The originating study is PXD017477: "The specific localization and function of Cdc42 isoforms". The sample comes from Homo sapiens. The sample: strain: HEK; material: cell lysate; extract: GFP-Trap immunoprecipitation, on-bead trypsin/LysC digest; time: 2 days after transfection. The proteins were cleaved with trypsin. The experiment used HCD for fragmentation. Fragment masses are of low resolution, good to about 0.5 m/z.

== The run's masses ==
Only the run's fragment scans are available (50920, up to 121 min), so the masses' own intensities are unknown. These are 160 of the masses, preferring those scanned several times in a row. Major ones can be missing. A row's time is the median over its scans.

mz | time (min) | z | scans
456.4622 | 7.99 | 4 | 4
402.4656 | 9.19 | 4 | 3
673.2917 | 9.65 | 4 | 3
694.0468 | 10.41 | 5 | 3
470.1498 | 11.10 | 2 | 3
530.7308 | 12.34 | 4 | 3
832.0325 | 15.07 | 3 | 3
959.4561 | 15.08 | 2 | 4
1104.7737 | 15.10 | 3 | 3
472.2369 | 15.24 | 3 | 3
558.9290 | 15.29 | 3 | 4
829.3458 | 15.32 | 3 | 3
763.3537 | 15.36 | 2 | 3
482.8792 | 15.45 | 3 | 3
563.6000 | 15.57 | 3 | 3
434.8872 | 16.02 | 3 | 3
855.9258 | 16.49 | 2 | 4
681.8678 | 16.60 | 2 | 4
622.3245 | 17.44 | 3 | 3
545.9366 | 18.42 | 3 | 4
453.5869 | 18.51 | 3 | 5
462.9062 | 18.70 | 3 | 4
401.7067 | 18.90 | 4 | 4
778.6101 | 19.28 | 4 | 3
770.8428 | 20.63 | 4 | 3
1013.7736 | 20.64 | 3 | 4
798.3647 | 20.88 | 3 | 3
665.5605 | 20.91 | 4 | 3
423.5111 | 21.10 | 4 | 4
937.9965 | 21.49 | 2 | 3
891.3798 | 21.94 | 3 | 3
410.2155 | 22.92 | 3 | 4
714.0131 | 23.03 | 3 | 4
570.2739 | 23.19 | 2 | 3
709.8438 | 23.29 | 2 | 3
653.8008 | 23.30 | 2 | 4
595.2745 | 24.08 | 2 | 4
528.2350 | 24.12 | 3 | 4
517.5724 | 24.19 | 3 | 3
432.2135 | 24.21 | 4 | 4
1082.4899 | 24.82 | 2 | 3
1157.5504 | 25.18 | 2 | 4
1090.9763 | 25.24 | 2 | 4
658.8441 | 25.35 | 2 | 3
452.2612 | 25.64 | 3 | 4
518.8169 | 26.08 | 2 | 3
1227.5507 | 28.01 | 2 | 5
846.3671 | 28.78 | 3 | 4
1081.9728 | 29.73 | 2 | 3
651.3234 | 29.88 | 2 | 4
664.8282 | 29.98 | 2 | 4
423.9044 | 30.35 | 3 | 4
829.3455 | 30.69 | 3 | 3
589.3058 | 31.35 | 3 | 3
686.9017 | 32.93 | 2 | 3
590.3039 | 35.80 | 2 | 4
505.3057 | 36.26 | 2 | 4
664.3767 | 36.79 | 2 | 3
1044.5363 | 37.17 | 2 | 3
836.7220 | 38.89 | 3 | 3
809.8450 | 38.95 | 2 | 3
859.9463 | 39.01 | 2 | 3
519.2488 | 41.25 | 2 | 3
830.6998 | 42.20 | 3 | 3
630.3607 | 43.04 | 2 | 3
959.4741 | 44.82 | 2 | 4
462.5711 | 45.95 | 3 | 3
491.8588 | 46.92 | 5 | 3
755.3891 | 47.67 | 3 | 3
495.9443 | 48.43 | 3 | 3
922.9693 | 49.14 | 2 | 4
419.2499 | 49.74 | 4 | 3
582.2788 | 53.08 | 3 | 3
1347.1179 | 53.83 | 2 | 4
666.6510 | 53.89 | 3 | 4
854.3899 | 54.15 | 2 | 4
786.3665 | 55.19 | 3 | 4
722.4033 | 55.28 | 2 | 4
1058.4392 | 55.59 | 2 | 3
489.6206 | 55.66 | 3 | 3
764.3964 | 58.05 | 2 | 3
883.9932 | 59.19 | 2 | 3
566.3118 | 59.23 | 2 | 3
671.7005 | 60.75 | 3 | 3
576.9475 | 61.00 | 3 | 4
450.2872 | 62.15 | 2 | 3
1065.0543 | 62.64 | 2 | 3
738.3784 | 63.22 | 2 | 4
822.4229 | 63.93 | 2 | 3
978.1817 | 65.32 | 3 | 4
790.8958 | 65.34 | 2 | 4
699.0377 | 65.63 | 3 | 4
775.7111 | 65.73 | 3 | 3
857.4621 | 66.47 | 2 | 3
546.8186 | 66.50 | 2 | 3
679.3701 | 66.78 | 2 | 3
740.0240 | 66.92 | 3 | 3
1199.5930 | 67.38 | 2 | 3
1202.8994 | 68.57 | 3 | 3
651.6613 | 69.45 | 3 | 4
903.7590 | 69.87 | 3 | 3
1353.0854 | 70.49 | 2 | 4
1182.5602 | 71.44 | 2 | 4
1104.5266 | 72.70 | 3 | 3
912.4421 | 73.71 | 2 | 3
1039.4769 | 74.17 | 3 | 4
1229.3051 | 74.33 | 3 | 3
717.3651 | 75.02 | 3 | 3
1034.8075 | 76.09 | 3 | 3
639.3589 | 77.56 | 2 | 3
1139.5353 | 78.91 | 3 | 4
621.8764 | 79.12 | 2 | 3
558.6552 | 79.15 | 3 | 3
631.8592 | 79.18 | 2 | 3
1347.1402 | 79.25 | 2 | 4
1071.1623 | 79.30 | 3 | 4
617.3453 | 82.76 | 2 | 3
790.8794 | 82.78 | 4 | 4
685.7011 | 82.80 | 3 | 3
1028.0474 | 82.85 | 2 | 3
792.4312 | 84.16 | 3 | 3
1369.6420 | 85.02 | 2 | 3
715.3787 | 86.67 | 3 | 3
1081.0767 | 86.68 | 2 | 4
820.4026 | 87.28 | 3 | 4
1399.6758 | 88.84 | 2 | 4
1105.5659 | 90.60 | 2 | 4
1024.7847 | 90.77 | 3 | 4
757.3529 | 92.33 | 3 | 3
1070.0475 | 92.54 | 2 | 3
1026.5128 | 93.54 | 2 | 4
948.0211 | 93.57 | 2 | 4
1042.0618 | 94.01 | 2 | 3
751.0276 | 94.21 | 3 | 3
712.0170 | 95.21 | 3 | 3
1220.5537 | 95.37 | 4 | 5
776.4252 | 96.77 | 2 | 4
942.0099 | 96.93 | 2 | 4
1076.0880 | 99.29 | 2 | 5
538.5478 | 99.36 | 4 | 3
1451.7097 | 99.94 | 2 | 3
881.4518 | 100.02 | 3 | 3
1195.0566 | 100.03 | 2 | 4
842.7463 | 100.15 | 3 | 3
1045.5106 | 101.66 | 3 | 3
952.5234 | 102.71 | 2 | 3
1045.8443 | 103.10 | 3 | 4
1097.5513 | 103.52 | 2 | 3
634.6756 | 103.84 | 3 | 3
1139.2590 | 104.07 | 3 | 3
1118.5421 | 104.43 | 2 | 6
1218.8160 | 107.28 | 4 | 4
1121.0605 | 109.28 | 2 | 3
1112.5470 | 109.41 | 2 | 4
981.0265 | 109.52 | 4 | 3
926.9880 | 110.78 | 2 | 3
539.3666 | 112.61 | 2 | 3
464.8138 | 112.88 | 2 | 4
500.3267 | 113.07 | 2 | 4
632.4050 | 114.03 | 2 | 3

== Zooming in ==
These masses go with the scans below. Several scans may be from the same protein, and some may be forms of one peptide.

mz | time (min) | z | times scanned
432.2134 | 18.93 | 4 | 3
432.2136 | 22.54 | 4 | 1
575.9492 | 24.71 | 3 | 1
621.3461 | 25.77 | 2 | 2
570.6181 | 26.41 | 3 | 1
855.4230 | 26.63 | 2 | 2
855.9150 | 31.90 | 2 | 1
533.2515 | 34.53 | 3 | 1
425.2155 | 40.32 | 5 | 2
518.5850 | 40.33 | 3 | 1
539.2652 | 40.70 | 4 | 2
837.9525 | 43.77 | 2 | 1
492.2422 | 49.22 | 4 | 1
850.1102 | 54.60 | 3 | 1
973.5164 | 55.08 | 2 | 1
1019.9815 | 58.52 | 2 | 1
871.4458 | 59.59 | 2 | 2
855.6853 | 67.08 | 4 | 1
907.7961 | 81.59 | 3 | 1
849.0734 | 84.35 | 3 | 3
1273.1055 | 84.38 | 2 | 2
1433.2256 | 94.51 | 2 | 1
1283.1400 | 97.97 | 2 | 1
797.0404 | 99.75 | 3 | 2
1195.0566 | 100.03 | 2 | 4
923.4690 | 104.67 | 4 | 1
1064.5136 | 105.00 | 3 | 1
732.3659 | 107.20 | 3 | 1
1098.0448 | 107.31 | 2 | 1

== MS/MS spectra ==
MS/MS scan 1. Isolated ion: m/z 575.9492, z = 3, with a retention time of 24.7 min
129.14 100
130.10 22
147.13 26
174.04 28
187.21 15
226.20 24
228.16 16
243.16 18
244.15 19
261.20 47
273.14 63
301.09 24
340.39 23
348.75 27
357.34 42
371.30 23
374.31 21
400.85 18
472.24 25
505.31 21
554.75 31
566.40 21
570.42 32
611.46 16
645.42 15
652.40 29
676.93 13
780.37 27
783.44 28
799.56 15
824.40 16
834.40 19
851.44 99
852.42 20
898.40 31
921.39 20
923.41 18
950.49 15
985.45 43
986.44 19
Potential peptides: {"KNKEQLSDMM[+15.9949]MINK": 0.80, "KNKEQLSDM[+15.9949]MMINK": 0.10, "KNKEQLSDMMM[+15.9949]INK": 0.05}
The doubt is over which residue is modified.
From: Ras GTPase-activating-like protein IQGAP1 (IQGAP1, P46940)
Fragment matches (first sequence):
ion	m/z
y1-H2O	129.14
y1	147.13
b2-NH3	226.20
b2	243.16
y2-NH3	244.15
y2	261.20
b3	371.30
y3	374.31
b8^2	472.24
y4	505.31
b10^2	611.46
y5	652.40
b11^2	676.93
y6	783.44
y13^2	799.56
y7	898.40
y8	985.45
y8 M+1	986.44

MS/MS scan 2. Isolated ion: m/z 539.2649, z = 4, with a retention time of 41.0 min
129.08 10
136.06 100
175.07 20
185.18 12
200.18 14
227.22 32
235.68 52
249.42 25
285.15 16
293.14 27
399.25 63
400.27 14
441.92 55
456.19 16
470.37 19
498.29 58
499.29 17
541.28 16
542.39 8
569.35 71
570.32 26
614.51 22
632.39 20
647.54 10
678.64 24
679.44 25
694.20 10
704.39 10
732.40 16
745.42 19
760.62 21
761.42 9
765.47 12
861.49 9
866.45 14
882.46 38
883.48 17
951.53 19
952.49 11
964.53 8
Potential peptides: {"RQNVAYEYLC[+31.9898]HLEEAKR": 0.40}
From: Ras GTPase-activating-like protein IQGAP1 (IQGAP1, P46940), if the peptide is right
Fragment matches:
ion	m/z
a1	129.08
imm. Y	136.06
y1	175.07
b3^2	200.18
b2	285.15
b3	399.25
b3 M+1	400.27
y7^2	441.92
b4	498.29
b4 M+1	499.29
b5 or b9^2	569.35
y5	632.39
y10^2	647.54
a6	704.39
b6	732.40
y6	745.42
b7	861.49
y7	882.46
y7 M+1	883.48

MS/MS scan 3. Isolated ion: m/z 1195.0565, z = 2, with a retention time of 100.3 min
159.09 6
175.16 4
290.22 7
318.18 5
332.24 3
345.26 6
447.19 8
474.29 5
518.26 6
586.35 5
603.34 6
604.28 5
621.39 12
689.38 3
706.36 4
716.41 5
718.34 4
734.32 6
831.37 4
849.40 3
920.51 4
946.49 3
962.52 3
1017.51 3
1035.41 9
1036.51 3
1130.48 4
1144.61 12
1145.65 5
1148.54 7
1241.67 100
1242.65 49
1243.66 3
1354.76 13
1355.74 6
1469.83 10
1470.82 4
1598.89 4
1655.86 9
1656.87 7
Potential peptides: {"WMEACLGEDLPPTTELEEGLR": 0.90}
From: Ras GTPase-activating-like protein IQGAP1 (IQGAP1, P46940)
Fragment matches:
ion	m/z
y1	175.16
a2	290.22
b2	318.18
y3	345.26
b3	447.19
y4	474.29
b4	518.26
y5-NH3	586.35
y5	603.34
b5 or y11^2	621.39
a6	706.36
b6	734.32
b8	920.51
y8	946.49
b9-H2O	1017.51
b9	1035.41
b10-H2O	1130.48
y10	1144.61
y10 M+1	1145.65
b10	1148.54
y11	1241.67
y11 M+1	1242.65
y12	1354.76
y12 M+1	1355.74
y13	1469.83
y13 M+1	1470.82
y14	1598.89
y15	1655.86
y15 M+1	1656.87

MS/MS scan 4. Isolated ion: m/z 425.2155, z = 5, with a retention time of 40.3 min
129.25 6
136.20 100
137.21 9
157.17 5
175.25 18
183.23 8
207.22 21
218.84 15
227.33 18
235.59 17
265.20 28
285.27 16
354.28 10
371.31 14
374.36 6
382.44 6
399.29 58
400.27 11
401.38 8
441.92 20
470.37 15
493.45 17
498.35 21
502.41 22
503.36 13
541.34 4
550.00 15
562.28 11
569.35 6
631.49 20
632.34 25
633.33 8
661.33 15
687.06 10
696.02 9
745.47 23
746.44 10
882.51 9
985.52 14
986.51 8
Potential peptides: {"RQNVAYEYLCHLEEAKR": 0.90}
From: Ras GTPase-activating-like protein IQGAP1 (IQGAP1, P46940)
Fragment matches:
ion	m/z
a1	129.25
imm. Y	136.20
y1-H2O	157.17
y1	175.25
b2 or y2-H2O	285.27
a3	371.31
y3	374.36
b3	399.29
b3 M+1	400.27
y7^2	441.92
a4	470.37
y8^2	493.45
b4	498.35
y4	503.36
y9^2	550.00
y10^2	631.49
y5	632.34
y5 M+1	633.33
y11-H2O^2	687.06
y11^2	696.02
y6	745.47
y6 M+1	746.44
y7	882.51
y8	985.52
y8 M+1	986.51

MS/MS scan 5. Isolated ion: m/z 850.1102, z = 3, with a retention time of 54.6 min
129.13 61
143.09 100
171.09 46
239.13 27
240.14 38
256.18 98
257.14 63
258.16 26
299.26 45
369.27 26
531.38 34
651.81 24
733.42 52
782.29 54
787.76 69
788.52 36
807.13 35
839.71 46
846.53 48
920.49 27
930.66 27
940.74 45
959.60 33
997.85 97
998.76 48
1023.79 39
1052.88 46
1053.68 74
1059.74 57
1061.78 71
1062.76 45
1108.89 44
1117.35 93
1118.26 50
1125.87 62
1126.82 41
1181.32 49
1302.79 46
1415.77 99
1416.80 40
Potential peptides: {"GLQQQNSDWYLKQLLSDKQQK": 0.99}
From: Ras GTPase-activating-like protein IQGAP1 (IQGAP1, P46940)
Fragment matches:
ion	m/z
y1-H2O	129.13
a2	143.09
b2	171.09
b3	299.26
y4	531.38
y6	733.42
y13^2	839.71
y7	846.53
y15^2	940.74
y8	959.60
y16^2	997.85
y17^2	1061.78
y18^2	1125.87

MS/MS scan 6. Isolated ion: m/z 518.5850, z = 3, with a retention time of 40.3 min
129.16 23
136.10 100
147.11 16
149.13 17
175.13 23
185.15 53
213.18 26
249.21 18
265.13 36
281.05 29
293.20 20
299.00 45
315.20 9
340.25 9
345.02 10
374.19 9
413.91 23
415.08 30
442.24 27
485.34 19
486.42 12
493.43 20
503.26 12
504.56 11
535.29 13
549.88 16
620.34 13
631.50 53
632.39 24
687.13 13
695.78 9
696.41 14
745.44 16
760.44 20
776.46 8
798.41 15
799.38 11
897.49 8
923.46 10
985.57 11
Relative to scan 4, the neutral mass is about 568.31 Da lighter. Recurring here: that scan's y4, y6, y7^2, y8, y8^2, y9^2, y10^2 and y11^2.
Potential peptides: {"YEYLCHLEEAKR": 0.90}
From: Ras GTPase-activating-like protein IQGAP1 (IQGAP1, P46940) (or a close relative)
Fragment matches:
ion	m/z
imm. Y	136.10
y1	175.13
a2	265.13
b2	293.20
y3	374.19
y7^2	442.24
y4-H2O	485.34
y8^2	493.43
y4	503.26
y9^2	549.88
y10^2	631.50
y11^2	695.78
y6	745.44
y8	985.57

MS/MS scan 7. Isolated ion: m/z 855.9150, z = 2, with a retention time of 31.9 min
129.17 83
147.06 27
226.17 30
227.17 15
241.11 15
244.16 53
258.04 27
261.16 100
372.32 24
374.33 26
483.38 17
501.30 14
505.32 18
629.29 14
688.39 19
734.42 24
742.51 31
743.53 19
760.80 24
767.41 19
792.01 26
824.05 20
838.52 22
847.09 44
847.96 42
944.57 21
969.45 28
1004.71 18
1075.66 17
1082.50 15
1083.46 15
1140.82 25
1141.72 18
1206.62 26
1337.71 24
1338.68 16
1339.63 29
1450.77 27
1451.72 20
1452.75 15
Potential peptides: {"KN[+0.9840]KEQLSDMMMINK": 0.95}
From: Ras GTPase-activating-like protein IQGAP1 (IQGAP1, P46940)
Fragment matches:
ion	m/z
y1-H2O	129.17
y1	147.06
b2-H2O	226.17
b2	244.16
y2	261.16
b3	372.32
y3	374.33
b4-H2O	483.38
b4	501.30
y4	505.32
b5	629.29
y12^2	734.42
b6	742.51
b6 M+1	743.53
y6	767.41
y13^2	792.01
prec-H2O^2	847.09
b8	944.57
y8	969.45
b9	1075.66
y9	1082.50
b10	1206.62
b11	1337.71
b11 M+1	1338.68
y11	1339.63
b12	1450.77
b12 M+1	1451.72

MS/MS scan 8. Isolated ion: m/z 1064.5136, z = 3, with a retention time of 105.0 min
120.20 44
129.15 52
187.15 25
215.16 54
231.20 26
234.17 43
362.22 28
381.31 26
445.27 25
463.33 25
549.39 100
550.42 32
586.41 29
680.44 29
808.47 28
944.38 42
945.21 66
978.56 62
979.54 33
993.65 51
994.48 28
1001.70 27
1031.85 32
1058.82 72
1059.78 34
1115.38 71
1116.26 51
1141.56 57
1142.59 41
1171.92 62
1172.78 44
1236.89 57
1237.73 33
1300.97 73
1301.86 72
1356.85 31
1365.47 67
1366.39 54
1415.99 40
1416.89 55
Potential peptides: {"VDFTEEEINNMKTELEKYGIQMPAFSK": 0.99}
From: Ras GTPase-activating-like protein IQGAP1 (IQGAP1, P46940)
Fragment matches:
ion	m/z
imm. F	120.20
y1-H2O	129.15
a2	187.15
b2	215.16
y2	234.17
b3	362.22
y3	381.31
b4-H2O	445.27
b4	463.33
y5	549.39
y5 M+1	550.42
y6	680.44
y7	808.47
y24^3	944.38
y9	978.56
y9 M+1	979.54
y26^3	1031.85
prec-H2O^3	1058.82
y19^2	1115.38
y10	1141.56
y10 M+1	1142.59
y20^2	1171.92
y22^2	1300.97
y23^2	1365.47
y24^2	1415.99

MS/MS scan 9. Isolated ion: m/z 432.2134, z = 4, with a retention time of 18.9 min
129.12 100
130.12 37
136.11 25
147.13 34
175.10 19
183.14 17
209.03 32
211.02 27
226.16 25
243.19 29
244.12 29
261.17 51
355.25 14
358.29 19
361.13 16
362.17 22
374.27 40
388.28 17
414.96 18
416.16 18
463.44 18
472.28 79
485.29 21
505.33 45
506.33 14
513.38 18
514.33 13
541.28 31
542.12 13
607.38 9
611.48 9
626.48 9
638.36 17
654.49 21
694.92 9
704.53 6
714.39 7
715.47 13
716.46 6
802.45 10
Potential peptides: {"KNKEQLSDMM[+15.9949]MINK": 0.50, "KNKEQLSDM[+15.9949]MMINK": 0.50}
The doubt is over which residue is modified.
From: Ras GTPase-activating-like protein IQGAP1 (IQGAP1, P46940)
Fragment matches (first sequence):
ion	m/z
y1-H2O	129.12
y1	147.13
b2-NH3	226.16
b2	243.19
y2-NH3	244.12
y2	261.17
y3	374.27
b7^2	414.96
b8-H2O^2	463.44
b8^2	472.28
y4	505.33
y4 M+1	506.33
b10^2	611.48

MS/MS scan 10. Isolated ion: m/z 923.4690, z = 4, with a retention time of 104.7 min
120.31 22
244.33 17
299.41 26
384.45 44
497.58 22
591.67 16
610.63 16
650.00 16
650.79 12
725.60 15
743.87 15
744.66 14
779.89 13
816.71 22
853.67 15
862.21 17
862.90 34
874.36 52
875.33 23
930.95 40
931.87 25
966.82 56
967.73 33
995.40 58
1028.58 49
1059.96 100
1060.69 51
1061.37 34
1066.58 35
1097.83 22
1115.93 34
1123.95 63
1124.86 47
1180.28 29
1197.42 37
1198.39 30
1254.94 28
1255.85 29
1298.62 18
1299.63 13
Potential peptides: {"FVHLLDQSDQDFQEELDLMKMREEVITLIR": 0.90}
From: Ras GTPase-activating-like protein IQGAP1 (IQGAP1, P46940)
Fragment matches:
ion	m/z
b11^2	650.00
b6	725.60
y13^2	816.71
b7	853.67
y15^2	930.95
y16^2	995.40
y17^2	1059.96
b27^3 or y27-NH3^3	1097.83
y18^2	1123.95
y19^2	1197.42
y20^2	1254.94
b11	1298.62
b11 M+1	1299.63

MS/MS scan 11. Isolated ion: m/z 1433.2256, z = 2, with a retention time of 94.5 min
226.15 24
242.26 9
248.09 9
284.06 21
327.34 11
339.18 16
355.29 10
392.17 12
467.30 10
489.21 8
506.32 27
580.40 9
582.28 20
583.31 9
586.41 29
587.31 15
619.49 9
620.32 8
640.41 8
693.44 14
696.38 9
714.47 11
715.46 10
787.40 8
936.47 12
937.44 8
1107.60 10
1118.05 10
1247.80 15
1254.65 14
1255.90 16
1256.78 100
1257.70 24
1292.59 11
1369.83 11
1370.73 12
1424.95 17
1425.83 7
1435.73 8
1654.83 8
Potential peptides: {"LGLAPQIQDLYGKVDFTEEEINNMK": 0.90}
From: Ras GTPase-activating-like protein IQGAP1 (IQGAP1, P46940)
Fragment matches:
ion	m/z
b3	284.06
a4	327.34
b4	355.29
y3	392.17
y4-NH3	489.21
y4	506.32
b6	580.40
y5	619.49
b7	693.44
b9	936.47
b9 M+1	937.44
y9	1107.60
y10	1254.65
y11 or a13	1369.83

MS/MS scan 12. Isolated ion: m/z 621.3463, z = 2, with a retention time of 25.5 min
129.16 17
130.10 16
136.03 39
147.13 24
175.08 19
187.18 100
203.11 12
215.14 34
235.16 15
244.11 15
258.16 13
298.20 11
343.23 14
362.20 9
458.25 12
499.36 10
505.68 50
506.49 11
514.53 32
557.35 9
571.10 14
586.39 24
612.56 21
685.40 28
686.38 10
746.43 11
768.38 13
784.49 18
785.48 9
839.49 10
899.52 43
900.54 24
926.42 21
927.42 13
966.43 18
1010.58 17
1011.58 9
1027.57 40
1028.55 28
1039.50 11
Potential peptides: {"TLQDVVSHSKK": 0.99}
From: Ras GTPase-activating-like protein IQGAP1 (IQGAP1, P46940)
Fragment matches:
ion	m/z
y1-H2O	129.16
y1	147.13
a2	187.18
b2	215.14
y2-NH3	258.16
b3	343.23
y3	362.20
b4	458.25
y4	499.36
y9^2	514.53
b5	557.35
y10^2	571.10
y5	586.39
prec-H2O^2	612.56
y6	685.40
y6 M+1	686.38
y7	784.49
y7 M+1	785.48
y8	899.52
y8 M+1	900.54
y9-NH3	1010.58
y9-NH3 M+1	1011.58
y9	1027.57
y9 M+1	1028.55

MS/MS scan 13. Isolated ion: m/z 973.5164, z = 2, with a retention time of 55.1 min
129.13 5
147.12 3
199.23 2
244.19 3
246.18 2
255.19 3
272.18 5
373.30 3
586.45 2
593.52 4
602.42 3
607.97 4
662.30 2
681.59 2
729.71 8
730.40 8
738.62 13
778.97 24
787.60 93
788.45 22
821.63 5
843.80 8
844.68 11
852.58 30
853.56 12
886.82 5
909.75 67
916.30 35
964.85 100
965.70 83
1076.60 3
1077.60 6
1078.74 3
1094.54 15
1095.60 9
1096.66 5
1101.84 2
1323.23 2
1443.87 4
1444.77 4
Potential peptides: {"DRLQYFRDHINDIIK": 0.99}
From: Ras GTPase-activating-like protein IQGAP1 (IQGAP1, P46940)
Fragment matches:
ion	m/z
y1-H2O	129.13
y1	147.12
a2	244.19
b2-NH3	255.19
b2	272.18
y3	373.30
y5	602.42
b12^2	787.60
b13^2	843.80
y7	852.58
y7 M+1	853.56
y14^2	916.30
prec-H2O^2	964.85
b8-H2O	1076.60
b8-NH3	1077.60
b8-NH3 M+1	1078.74
b8	1094.54
b8 M+1	1095.60

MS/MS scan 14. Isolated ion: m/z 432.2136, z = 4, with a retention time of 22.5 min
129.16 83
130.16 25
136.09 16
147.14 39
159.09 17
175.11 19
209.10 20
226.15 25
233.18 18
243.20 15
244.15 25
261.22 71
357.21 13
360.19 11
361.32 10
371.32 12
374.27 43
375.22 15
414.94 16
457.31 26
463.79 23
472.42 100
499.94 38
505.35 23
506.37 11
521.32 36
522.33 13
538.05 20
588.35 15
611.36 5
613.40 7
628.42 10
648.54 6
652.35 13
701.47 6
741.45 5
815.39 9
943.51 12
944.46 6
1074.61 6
Relative to scan 7, the neutral mass is about 15.01 Da heavier. Shared peaks include that scan's y1, y2, y3 and y4.
Potential peptides: {"KNKEQLSDMM[+15.9949]MINK": 0.65, "KNKEQLSDMMM[+15.9949]INK": 0.30}
The doubt is over which residue is modified.
From: Ras GTPase-activating-like protein IQGAP1 (IQGAP1, P46940)
Fragment matches (first sequence):
ion	m/z
y1-H2O	129.16
y1	147.14
b2-NH3	226.15
b2	243.20
y2-NH3	244.15
y2	261.22
y3-NH3	357.21
b3	371.32
y3	374.27
y3 M+1	375.22
b7^2	414.94
b8^2	472.42
y4	505.35
b9^2	538.05
b5	628.42
y5	652.35
b6	741.45
b8	943.51
b8 M+1	944.46
b9	1074.61

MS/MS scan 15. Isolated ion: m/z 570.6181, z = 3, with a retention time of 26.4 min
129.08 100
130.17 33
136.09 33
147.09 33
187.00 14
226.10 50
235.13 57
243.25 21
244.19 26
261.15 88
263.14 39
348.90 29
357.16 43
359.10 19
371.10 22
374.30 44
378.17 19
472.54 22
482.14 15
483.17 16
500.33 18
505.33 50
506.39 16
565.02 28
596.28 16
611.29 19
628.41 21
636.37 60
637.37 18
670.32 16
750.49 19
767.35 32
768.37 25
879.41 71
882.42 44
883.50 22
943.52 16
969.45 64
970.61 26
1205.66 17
Against scan 7, the neutral mass is about 0.98 Da lighter. Recurring here: scan 7's y1, y2, y3, y4, y6 and y8.
Potential peptides: {"KNKEQLSDMMMINK": 0.99}
From: Ras GTPase-activating-like protein IQGAP1 (IQGAP1, P46940)
Fragment matches:
ion	m/z
y1-H2O	129.08
y1	147.09
b2-NH3	226.10
b2	243.25
y2-NH3	244.19
y2	261.15
b9^3	359.10
b6^2 or b3	371.10
y3	374.30
b8^2	472.54
b4	500.33
y4	505.33
y4 M+1	506.39
prec-H2O^3	565.02
b5-NH3	611.29
b5	628.41
y5	636.37
y5 M+1	637.37
y11^2	670.32
y6	767.35
y7	882.42
y7 M+1	883.50
b8	943.52
y8	969.45
y8 M+1	970.61
b10	1205.66

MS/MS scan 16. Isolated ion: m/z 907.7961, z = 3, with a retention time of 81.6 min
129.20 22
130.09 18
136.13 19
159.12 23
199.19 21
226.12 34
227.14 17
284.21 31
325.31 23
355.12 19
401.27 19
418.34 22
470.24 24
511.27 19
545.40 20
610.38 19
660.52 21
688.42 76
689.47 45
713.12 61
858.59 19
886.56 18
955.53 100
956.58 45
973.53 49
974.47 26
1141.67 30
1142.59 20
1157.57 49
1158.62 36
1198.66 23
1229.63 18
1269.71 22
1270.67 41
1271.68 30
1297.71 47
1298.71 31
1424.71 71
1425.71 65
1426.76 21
Potential peptides: {"RSMSLIPTSPQVPGEWPSPEELGAR": 0.90}
From: Protein Smaug homolog 2 (SAMD4B, Q5PRF9)
Fragment matches:
ion	m/z
a1	129.20
imm. W	159.12
b2-H2O	226.12
y5	545.40
b6	688.42
b6 M+1	689.47
y13^2	713.12
y8 or a8	858.59
b8	886.56
y9	955.53
y9 M+1	956.58
b9	973.53
b9 M+1	974.47
y10	1141.67
y10 M+1	1142.59
b11	1198.66
b23-H2O^2	1229.63
a12	1269.71
y11	1270.67
y11 M+1	1271.68
b12	1297.71
b12 M+1	1298.71
y13	1424.71
y13 M+1	1425.71

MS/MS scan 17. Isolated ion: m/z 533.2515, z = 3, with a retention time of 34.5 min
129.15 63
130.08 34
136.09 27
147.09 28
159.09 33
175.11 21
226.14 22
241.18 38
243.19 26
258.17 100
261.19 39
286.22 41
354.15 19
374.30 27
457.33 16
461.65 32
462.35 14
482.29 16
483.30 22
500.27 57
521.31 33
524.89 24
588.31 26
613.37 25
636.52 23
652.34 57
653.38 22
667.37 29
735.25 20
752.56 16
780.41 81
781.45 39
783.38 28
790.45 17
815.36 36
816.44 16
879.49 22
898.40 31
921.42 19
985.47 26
Compared with scan 15, the neutral mass is about 112.10 Da lighter. The peaks in common include scan 15's y1, y2 and y3.
Potential peptides: {"NKEQLSDMMM[+15.9949]INK": 0.95}
From: Ras GTPase-activating-like protein IQGAP1 (IQGAP1, P46940)
Fragment matches:
ion	m/z
y1-H2O	129.15
y1	147.09
b2-NH3	226.14
b2	243.19
y2	261.19
b3-H2O	354.15
y3	374.30
b4-H2O	482.29
b4-NH3	483.30
b4	500.27
y4	521.31
b5	613.37
y5	652.34
y5 M+1	653.38
y6	783.38
b7	815.36
b7 M+1	816.44
y7	898.40
y8	985.47

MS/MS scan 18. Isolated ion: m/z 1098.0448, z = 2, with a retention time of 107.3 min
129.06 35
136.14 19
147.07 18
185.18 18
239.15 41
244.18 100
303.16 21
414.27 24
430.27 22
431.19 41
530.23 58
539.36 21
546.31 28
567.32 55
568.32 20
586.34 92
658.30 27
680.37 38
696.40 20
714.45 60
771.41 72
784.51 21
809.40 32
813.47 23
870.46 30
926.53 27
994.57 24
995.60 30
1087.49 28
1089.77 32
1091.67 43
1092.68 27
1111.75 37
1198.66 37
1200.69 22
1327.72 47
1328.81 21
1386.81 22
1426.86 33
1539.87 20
Potential peptides: {"HTDNVIQ[+0.9840]WLNAMDEIGLPK": 0.98}
From: Ras GTPase-activating-like protein IQGAP1 (IQGAP1, P46940)
Fragment matches:
ion	m/z
y1-H2O	129.06
y1	147.07
b2	239.15
y2	244.18
y4	414.27
a5	539.36
b5	567.32
b5 M+1	568.32
b6	680.37
y7	771.41
b7	809.40
b8	995.60
y10	1087.49
y11	1200.69
y12	1386.81
b13	1539.87

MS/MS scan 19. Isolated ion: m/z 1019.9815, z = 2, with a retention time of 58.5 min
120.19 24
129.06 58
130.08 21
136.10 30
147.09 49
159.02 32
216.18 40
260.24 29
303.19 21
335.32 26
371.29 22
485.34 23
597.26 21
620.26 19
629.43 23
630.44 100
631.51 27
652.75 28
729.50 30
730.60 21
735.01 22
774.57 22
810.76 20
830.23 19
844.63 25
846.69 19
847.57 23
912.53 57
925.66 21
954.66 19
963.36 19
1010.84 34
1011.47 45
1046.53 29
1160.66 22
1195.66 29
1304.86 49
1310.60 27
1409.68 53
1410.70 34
Potential peptides: {"NTFQEDGSGMKDVPSWLK": 0.99}
From: Protein Smaug homolog 2 (SAMD4B, Q5PRF9)
Fragment matches:
ion	m/z
imm. F	120.19
y1	147.09
imm. W	159.02
b2	216.18
y2	260.24
a3	335.32
b5	620.26
y5	630.44
y5 M+1	631.51
y6	729.50
y7	844.63
y16^2	912.53
y8-H2O	954.66
y17^2	963.36
prec-H2O^2	1011.47
y10	1160.66
b11	1195.66
y12	1304.86
b12	1310.60
b13	1409.68
b13 M+1	1410.70

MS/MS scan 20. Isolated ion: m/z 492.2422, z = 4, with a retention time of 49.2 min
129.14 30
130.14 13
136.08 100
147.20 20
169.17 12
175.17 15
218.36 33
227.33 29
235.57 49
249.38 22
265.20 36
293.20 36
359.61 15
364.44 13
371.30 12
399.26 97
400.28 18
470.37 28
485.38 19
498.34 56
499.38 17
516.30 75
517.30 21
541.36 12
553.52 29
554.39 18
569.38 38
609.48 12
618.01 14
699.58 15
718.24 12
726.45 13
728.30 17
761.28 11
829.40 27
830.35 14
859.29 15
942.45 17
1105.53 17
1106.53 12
Against scan 4, this peptide measures about 156.10 Da lighter. Recurring here: scan 4's b3 and b4. Moved by the same mass, divided by the ion's charge: scan 4's y3 to 218.36 (y2 here), y7 to 726.45 (y6 here), y8 to 829.40 (y7 here), y10^2 to 553.52 (y9^2 here), y11^2 to 618.01 (y10^2 here).
Potential peptides: {"RQNVAYEYLCHLEEAK": 0.90}
From: Ras GTPase-activating-like protein IQGAP1 (IQGAP1, P46940)
Fragment matches:
ion	m/z
a1 or y1-H2O	129.14
imm. Y	136.08
y1	147.20
y2	218.36
a3	371.30
b3	399.26
b3 M+1	400.28
a4	470.37
b4	498.34
b4 M+1	499.38
a5	541.36
y9^2	553.52
b5 or b9^2	569.38
y10^2	618.01
y11^2	699.58
y6	726.45
y7	829.40
y7 M+1	830.35
y8	942.45
y9	1105.53
y9 M+1	1106.53

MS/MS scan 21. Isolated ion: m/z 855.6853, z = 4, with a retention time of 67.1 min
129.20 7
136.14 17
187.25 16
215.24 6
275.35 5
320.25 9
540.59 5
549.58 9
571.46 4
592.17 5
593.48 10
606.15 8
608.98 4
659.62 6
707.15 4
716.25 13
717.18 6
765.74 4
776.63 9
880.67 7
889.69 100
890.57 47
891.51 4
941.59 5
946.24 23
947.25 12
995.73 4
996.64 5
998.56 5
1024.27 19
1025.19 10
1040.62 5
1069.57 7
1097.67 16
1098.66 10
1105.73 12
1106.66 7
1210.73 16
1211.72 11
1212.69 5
Potential peptides: {"TLSALRSPDVGLYGVIPECGETYHSDLAEAKK": 0.90}
From: Ras GTPase-activating-like protein IQGAP1 (IQGAP1, P46940)
Fragment matches:
ion	m/z
y1-H2O	129.20
imm. Y	136.14
a2	187.25
b2	215.24
y2	275.35
b11^2	549.58
y16^3	593.48
b12^2	606.15
y6	659.62
b14^2	716.25
b15^2	765.74
y14^2	776.63
y16-H2O^2	880.67
y16^2	889.69
b9	941.59
y17^2	946.24
y18^2	995.73
y9	998.56
y19^2	1024.27
b10	1040.62
b11	1097.67
b11 M+1	1098.66
y20^2	1105.73
b12	1210.73

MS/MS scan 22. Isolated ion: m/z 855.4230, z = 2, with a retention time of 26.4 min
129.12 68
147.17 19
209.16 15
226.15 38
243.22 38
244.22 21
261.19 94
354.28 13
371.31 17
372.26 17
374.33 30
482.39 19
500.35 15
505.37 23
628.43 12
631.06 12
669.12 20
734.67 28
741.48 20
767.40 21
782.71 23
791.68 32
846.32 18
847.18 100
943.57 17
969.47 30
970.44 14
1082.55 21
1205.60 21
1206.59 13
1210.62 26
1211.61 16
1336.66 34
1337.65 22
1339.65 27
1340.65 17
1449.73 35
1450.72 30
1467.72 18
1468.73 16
Same neutral mass as scan 15, at another charge and at about the same time. Shared peaks include that scan's b8, b10, y1, y2, y3, y4, y6 and y8.
Potential peptides: {"KNKEQLSDMMMINK": 0.99}
From: Ras GTPase-activating-like protein IQGAP1 (IQGAP1, P46940)
Fragment matches:
ion	m/z
y1-H2O	129.12
y1	147.17
b2-NH3	226.15
b2	243.22
y2	261.19
b3-NH3	354.28
b3	371.31
y3	374.33
b4-H2O	482.39
b4	500.35
y4	505.37
b5	628.43
b11^2	669.12
y12^2	734.67
b6	741.48
y6	767.40
b13^2 or y13-H2O^2	782.71
y13^2	791.68
prec-H2O^2	846.32
b8	943.57
y8	969.47
y8 M+1	970.44
y9	1082.55
b10	1205.60
b10 M+1	1206.59
y10	1210.62
y10 M+1	1211.61
b11	1336.66
b11 M+1	1337.65
y11	1339.65
y11 M+1	1340.65
b12	1449.73
b12 M+1	1450.72
y12	1467.72
y12 M+1	1468.73

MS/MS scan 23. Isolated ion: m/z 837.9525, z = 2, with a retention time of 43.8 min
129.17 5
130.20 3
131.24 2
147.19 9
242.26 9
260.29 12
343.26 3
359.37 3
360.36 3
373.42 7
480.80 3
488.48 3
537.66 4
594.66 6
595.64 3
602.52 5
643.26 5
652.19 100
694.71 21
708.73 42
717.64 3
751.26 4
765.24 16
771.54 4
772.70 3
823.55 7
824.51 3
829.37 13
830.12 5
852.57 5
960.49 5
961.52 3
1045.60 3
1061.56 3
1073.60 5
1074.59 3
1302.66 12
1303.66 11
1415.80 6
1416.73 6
Compared with scan 13, the neutral mass is about 271.13 Da lighter. Recurring here: scan 13's y1, y3, y5 and y7. Moved by the same mass, divided by the ion's charge: scan 13's b8 to 823.55 (b6 here), b12^2 to 652.19 (b10^2 here).
Potential peptides: {"LQYFRDHINDIIK": 0.99}
From: Ras GTPase-activating-like protein IQGAP1 (IQGAP1, P46940)
Fragment matches:
ion	m/z
y1-H2O	129.17
y1	147.19
b2	242.26
y2	260.29
y3	373.42
b7^2	480.80
y4	488.48
y5	602.52
b10^2	652.19
b11^2 or y11-H2O^2	708.73
y11^2	717.64
b12^2	765.24
b6	823.55
b6 M+1	824.51
prec-H2O^2	829.37
y7	852.57
b7	960.49
b7 M+1	961.52
a8	1045.60
b8	1073.60
b8 M+1	1074.59
b10	1302.66
b10 M+1	1303.66

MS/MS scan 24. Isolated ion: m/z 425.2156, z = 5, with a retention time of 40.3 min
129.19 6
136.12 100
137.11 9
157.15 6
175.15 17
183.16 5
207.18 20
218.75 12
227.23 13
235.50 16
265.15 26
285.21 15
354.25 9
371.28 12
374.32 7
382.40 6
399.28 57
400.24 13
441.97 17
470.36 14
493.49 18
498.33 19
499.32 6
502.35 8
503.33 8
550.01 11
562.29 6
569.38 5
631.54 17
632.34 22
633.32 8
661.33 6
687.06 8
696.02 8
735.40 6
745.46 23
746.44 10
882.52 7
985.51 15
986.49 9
Same precursor as scan 4 and at about the same time. The peaks in common include that scan's y6, y7, y7^2, y8, y8^2, y9^2, y10^2 and y11^2.
Potential peptides: {"RQNVAYEYLCHLEEAKR": 0.90}
From: Ras GTPase-activating-like protein IQGAP1 (IQGAP1, P46940)
Fragment matches:
ion	m/z
a1	129.19
imm. Y	136.12
y1-H2O	157.15
y1	175.15
a3	371.28
y3	374.32
b3	399.28
b3 M+1	400.24
y7^2	441.97
a4	470.36
y8^2	493.49
b4	498.33
b4 M+1	499.32
y4	503.33
y9^2	550.01
y10^2	631.54
y5	632.34
y5 M+1	633.32
y11-H2O^2	687.06
y11^2	696.02
y6	745.46
y6 M+1	746.44
y7	882.52
y8	985.51
y8 M+1	986.49

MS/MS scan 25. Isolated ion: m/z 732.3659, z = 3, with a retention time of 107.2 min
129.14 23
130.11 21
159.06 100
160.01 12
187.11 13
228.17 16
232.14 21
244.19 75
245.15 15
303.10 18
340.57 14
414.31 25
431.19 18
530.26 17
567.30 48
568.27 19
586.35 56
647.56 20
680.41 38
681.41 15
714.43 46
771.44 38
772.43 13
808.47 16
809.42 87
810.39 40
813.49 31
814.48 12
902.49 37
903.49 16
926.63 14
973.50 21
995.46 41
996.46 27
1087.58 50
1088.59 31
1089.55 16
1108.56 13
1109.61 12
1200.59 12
The same neutral mass as scan 18, in a different charge state and at about the same time. Shared peaks include that scan's b6, b7, b8, y2, y4, y7, y10 and y11.
Potential peptides: {"HTDNVIQ[+0.9840]WLNAMDEIGLPK": 0.85, "HTDN[+0.9840]VIQWLNAMDEIGLPK": 0.10}
The doubt is over which residue is modified.
From: Ras GTPase-activating-like protein IQGAP1 (IQGAP1, P46940)
Fragment matches (first sequence):
ion	m/z
y1-H2O	129.14
imm. W	159.06
y2	244.19
b6^2	340.57
y4	414.31
b5	567.30
b5 M+1	568.27
b11^2	647.56
b6	680.41
b6 M+1	681.41
y7	771.44
y7 M+1	772.43
b7	809.42
b7 M+1	810.39
y8	902.49
y8 M+1	903.49
y9	973.50
b8	995.46
b8 M+1	996.46
y10	1087.58
y10 M+1	1088.59
b9	1108.56
y11	1200.59

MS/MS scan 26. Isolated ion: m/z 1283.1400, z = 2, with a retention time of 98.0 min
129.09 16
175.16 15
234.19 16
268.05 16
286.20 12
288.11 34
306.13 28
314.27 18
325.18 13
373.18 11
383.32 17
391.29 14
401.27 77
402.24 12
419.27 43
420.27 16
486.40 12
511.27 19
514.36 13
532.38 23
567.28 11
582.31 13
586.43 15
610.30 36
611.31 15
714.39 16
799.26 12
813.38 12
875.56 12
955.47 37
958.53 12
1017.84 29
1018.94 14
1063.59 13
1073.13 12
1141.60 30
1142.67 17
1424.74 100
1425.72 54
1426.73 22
Relative to scan 16, the neutral mass is about 156.10 Da lighter. The peaks in common include scan 16's y9 and y13. Moved by the same mass: scan 16's b6 to 532.38 (b5 here).
Potential peptides: {"SMSLIPTSPQVPGEWPSPEELGAR": 0.90}
From: Protein Smaug homolog 2 (SAMD4B, Q5PRF9)
Fragment matches:
ion	m/z
y1	175.16
y3-NH3	286.20
b3-H2O	288.11
b3	306.13
a4	391.29
b4-H2O	401.27
b4-H2O M+1	402.24
b4	419.27
b4 M+1	420.27
b5-H2O	514.36
b5	532.38
y9	955.47
y19^2	1017.84
y10 or b11	1141.60
y13	1424.74
y13 M+1	1425.72

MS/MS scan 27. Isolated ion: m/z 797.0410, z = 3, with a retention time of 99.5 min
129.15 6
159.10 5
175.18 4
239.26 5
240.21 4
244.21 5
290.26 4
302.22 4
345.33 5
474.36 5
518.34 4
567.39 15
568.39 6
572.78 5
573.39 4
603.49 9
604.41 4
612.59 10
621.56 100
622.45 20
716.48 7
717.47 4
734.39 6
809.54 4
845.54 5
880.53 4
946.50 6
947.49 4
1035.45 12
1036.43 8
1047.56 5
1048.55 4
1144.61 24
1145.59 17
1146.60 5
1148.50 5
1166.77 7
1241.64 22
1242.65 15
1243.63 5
Same neutral mass as scan 3, in a different charge state. The peaks in common include that scan's b10, y1, y3, y4, y5, y8, y10 and y11.
Potential peptides: {"WMEACLGEDLPPTTELEEGLR": 0.90}
From: Ras GTPase-activating-like protein IQGAP1 (IQGAP1, P46940)
Fragment matches:
ion	m/z
y1	175.18
a2	290.26
y5^2	302.22
y3	345.33
y4	474.36
b4	518.34
y10^2	572.78
y5	603.49
y5 M+1	604.41
y11-H2O^2	612.59
y11^2	621.56
y6	716.48
y6 M+1	717.47
b6	734.39
y7	845.54
y8	946.50
y8 M+1	947.49
b9	1035.45
b9 M+1	1036.43
y9	1047.56
y9 M+1	1048.55
y10	1144.61
y10 M+1	1145.59
b10	1148.50
y11	1241.64
y11 M+1	1242.65

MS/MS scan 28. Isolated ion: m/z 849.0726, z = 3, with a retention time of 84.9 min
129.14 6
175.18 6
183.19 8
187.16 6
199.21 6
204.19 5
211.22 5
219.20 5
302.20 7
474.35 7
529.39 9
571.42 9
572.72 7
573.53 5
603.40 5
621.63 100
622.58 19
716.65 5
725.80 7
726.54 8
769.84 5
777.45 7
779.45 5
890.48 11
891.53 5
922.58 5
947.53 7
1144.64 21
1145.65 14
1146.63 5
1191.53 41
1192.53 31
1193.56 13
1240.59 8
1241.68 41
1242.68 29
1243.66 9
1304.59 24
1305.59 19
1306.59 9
Relative to scan 27, the neutral mass is about 156.09 Da heavier. Shared peaks include that scan's y1, y6, y10, y11 and y11^2. Moved by the same mass: that scan's b6 to 890.48 (b7 here), b9 to 1191.53 (b10 here), b10 to 1304.59 (b11 here).
Potential peptides: {"RWMEACLGEDLPPTTELEEGLR": 0.90}
From: Ras GTPase-activating-like protein IQGAP1 (IQGAP1, P46940)
Fragment matches:
ion	m/z
a1	129.14
y1	175.18
y11^2	621.63
y6	716.65
y13-H2O^2	726.54
b6	777.45
b7	890.48
b7 M+1	891.53
b8	947.53
y10	1144.64
y10 M+1	1145.65
b10	1191.53
b10 M+1	1192.53
y11	1241.68
y11 M+1	1242.68
b11	1304.59
b11 M+1	1305.59

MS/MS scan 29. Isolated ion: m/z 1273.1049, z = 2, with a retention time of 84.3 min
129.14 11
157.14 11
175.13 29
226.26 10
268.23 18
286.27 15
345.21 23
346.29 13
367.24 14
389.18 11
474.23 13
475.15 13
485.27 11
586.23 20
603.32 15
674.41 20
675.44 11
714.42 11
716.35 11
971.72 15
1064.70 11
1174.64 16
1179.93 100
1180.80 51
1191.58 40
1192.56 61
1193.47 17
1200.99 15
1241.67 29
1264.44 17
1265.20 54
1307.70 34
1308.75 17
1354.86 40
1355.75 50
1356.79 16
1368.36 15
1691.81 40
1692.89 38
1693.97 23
The same neutral mass as scan 28, at another charge. Recurring here: scan 28's b10, y1, y6 and y11.
Potential peptides: {"RWMEACLGEDLPPTTELEEGLR": 0.90}
From: Ras GTPase-activating-like protein IQGAP1 (IQGAP1, P46940)
Fragment matches:
ion	m/z
a1	129.14
y1-H2O	157.14
y1	175.13
y3	345.21
b3 or y4	474.23
b4-NH3 or y5-NH3	586.23
b4 or y5	603.32
b5	674.41
b5 M+1	675.44
y6	716.35
b10-NH3	1174.64
b10	1191.58
y11	1241.67
prec-H2O^2	1264.44
y12	1354.86

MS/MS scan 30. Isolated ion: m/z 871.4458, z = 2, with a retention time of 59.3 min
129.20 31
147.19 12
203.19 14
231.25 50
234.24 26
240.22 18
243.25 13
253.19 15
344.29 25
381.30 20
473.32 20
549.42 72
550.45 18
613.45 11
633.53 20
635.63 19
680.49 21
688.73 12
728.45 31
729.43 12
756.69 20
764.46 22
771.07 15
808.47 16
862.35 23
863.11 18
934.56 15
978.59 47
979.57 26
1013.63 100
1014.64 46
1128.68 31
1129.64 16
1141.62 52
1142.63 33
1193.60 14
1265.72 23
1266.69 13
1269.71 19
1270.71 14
Compared with scan 8, the neutral mass is about 1449.64 Da lighter. The peaks in common include that scan's y2, y3, y5, y6, y7, y9 and y10.
Potential peptides: {"TELEKYGIQMPAFSK": 0.99}
From: Ras GTPase-activating-like protein IQGAP1 (IQGAP1, P46940)
Fragment matches:
ion	m/z
y1-H2O	129.20
y1	147.19
a2	203.19
b2	231.25
y2	234.24
b3	344.29
y3	381.30
b4	473.32
y5	549.42
y5 M+1	550.45
y11^2	635.63
y6	680.49
y13^2	756.69
b6	764.46
y7	808.47
prec-H2O^2	862.35
b8	934.56
y9	978.59
y9 M+1	979.57
y10	1141.62
y10 M+1	1142.63
b10	1193.60
y11	1269.71
y11 M+1	1270.71

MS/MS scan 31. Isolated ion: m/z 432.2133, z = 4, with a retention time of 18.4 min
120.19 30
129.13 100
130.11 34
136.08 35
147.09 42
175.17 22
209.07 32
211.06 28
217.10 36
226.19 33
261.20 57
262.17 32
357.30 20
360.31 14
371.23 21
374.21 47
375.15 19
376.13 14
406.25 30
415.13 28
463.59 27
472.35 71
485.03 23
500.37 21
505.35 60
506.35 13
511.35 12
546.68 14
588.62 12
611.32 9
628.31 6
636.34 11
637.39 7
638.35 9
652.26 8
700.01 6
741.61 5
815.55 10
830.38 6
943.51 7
Relative to scan 15, the neutral mass is about 15.99 Da heavier. Shared peaks include that scan's b5, b8, b8^2, y1, y2, y3, y4 and y5.
Potential peptides: {"KNKEQLSDM[+15.9949]MMINK": 0.55, "KNKEQLSDMM[+15.9949]MINK": 0.40}
The doubt is over which residue is modified.
From: Ras GTPase-activating-like protein IQGAP1 (IQGAP1, P46940)
Fragment matches (first sequence):
ion	m/z
y1-H2O	129.13
y1	147.09
y2	261.20
y3-NH3	357.30
b3	371.23
y3	374.21
b7^2	415.13
b8^2	472.35
b4	500.37
y4	505.35
y4 M+1	506.35
b10^2 or b5-NH3	611.32
b5	628.31
y5	636.34
b6	741.61
b8	943.51

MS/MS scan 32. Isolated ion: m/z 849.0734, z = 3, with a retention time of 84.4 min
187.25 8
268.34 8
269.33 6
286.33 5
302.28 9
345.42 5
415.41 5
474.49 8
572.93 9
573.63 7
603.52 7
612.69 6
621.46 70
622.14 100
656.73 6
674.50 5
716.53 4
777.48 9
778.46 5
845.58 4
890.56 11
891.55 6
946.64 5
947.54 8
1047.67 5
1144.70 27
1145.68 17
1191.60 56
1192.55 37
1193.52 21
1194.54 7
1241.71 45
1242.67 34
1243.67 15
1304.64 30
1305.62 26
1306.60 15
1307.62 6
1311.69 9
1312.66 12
Same precursor as scan 28. Recurring here: scan 28's b7, b8, b10, b11, y6, y10, y11 and y11^2.
Potential peptides: {"RWMEACLGEDLPPTTELEEGLR": 0.90}
From: Ras GTPase-activating-like protein IQGAP1 (IQGAP1, P46940)
Fragment matches:
ion	m/z
b4^2 or y5^2	302.28
y3	345.42
y10^2	572.93
y11-H2O^2	612.69
y11^2	621.46
b5	674.50
y6	716.53
b6	777.48
b6 M+1	778.46
y7	845.58
b7	890.56
b7 M+1	891.55
y8	946.64
b8	947.54
y9	1047.67
y10	1144.70
y10 M+1	1145.68
b10	1191.60
b10 M+1	1192.55
y11	1241.71
y11 M+1	1242.67
b11	1304.64
b11 M+1	1305.62

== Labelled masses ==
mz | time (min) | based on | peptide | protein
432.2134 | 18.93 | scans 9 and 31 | KNKEQLSDM[+15.9949]MMINK (site uncertain) | IQGAP1
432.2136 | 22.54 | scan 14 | KNKEQLSDMM[+15.9949]MINK (site uncertain) | IQGAP1
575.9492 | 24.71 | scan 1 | KNKEQLSDMM[+15.9949]MINK (site uncertain) | IQGAP1
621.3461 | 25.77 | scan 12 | TLQDVVSHSKK | IQGAP1
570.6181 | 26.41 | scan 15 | KNKEQLSDMMMINK | IQGAP1
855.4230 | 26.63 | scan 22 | KNKEQLSDMMMINK | IQGAP1
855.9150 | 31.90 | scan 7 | KN[+0.9840]KEQLSDMMMINK | IQGAP1
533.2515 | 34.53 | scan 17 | NKEQLSDMMM[+15.9949]INK | IQGAP1
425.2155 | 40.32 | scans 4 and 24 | RQNVAYEYLCHLEEAKR | IQGAP1
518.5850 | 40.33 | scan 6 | YEYLCHLEEAKR | IQGAP1 (or a close relative)
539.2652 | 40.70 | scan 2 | RQNVAYEYLC[+31.9898]HLEEAKR (only a guess) | IQGAP1, if the peptide is right
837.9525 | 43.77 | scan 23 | LQYFRDHINDIIK | IQGAP1
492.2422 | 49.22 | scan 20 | RQNVAYEYLCHLEEAK | IQGAP1
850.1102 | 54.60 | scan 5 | GLQQQNSDWYLKQLLSDKQQK | IQGAP1
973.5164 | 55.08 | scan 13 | DRLQYFRDHINDIIK | IQGAP1
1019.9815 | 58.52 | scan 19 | NTFQEDGSGMKDVPSWLK | SAMD4B
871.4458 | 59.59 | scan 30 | TELEKYGIQMPAFSK | IQGAP1
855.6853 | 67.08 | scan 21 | TLSALRSPDVGLYGVIPECGETYHSDLAEAKK | IQGAP1
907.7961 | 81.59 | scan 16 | RSMSLIPTSPQVPGEWPSPEELGAR | SAMD4B
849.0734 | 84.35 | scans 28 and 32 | RWMEACLGEDLPPTTELEEGLR | IQGAP1
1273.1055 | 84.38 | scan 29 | RWMEACLGEDLPPTTELEEGLR | IQGAP1
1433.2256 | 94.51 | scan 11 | LGLAPQIQDLYGKVDFTEEEINNMK | IQGAP1
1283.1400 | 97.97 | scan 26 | SMSLIPTSPQVPGEWPSPEELGAR | SAMD4B
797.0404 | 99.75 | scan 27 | WMEACLGEDLPPTTELEEGLR | IQGAP1
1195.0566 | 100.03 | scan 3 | WMEACLGEDLPPTTELEEGLR | IQGAP1
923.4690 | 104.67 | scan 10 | FVHLLDQSDQDFQEELDLMKMREEVITLIR | IQGAP1
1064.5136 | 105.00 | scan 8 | VDFTEEEINNMKTELEKYGIQMPAFSK | IQGAP1
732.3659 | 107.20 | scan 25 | HTDNVIQ[+0.9840]WLNAMDEIGLPK (site uncertain) | IQGAP1
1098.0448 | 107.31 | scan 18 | HTDNVIQ[+0.9840]WLNAMDEIGLPK | IQGAP1

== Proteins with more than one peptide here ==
- Scans 1, 3, 4, 5, 6, 7, 8, 9, 10, 11, 12, 13, 14, 15, 17, 18, 20, 21, 22, 23, 24, 25, 27, 28, 29, 30, 31 and 32: 17 peptides of Ras GTPase-activating-like protein IQGAP1 (IQGAP1, P46940). These scans cover residues 36-73, 112-130, 162-201, 337-357, 642-673, 827-841, 872-901, 926-936 and 940-953 of its 1657 residues. 1 of the peptides could also come from a close relative. Scan 2 may belong here too.
- Scans 16, 19 and 26: 3 peptides of Protein Smaug homolog 2 (SAMD4B, Q5PRF9). These scans cover residues 235-259 and 292-309 of its 694 residues.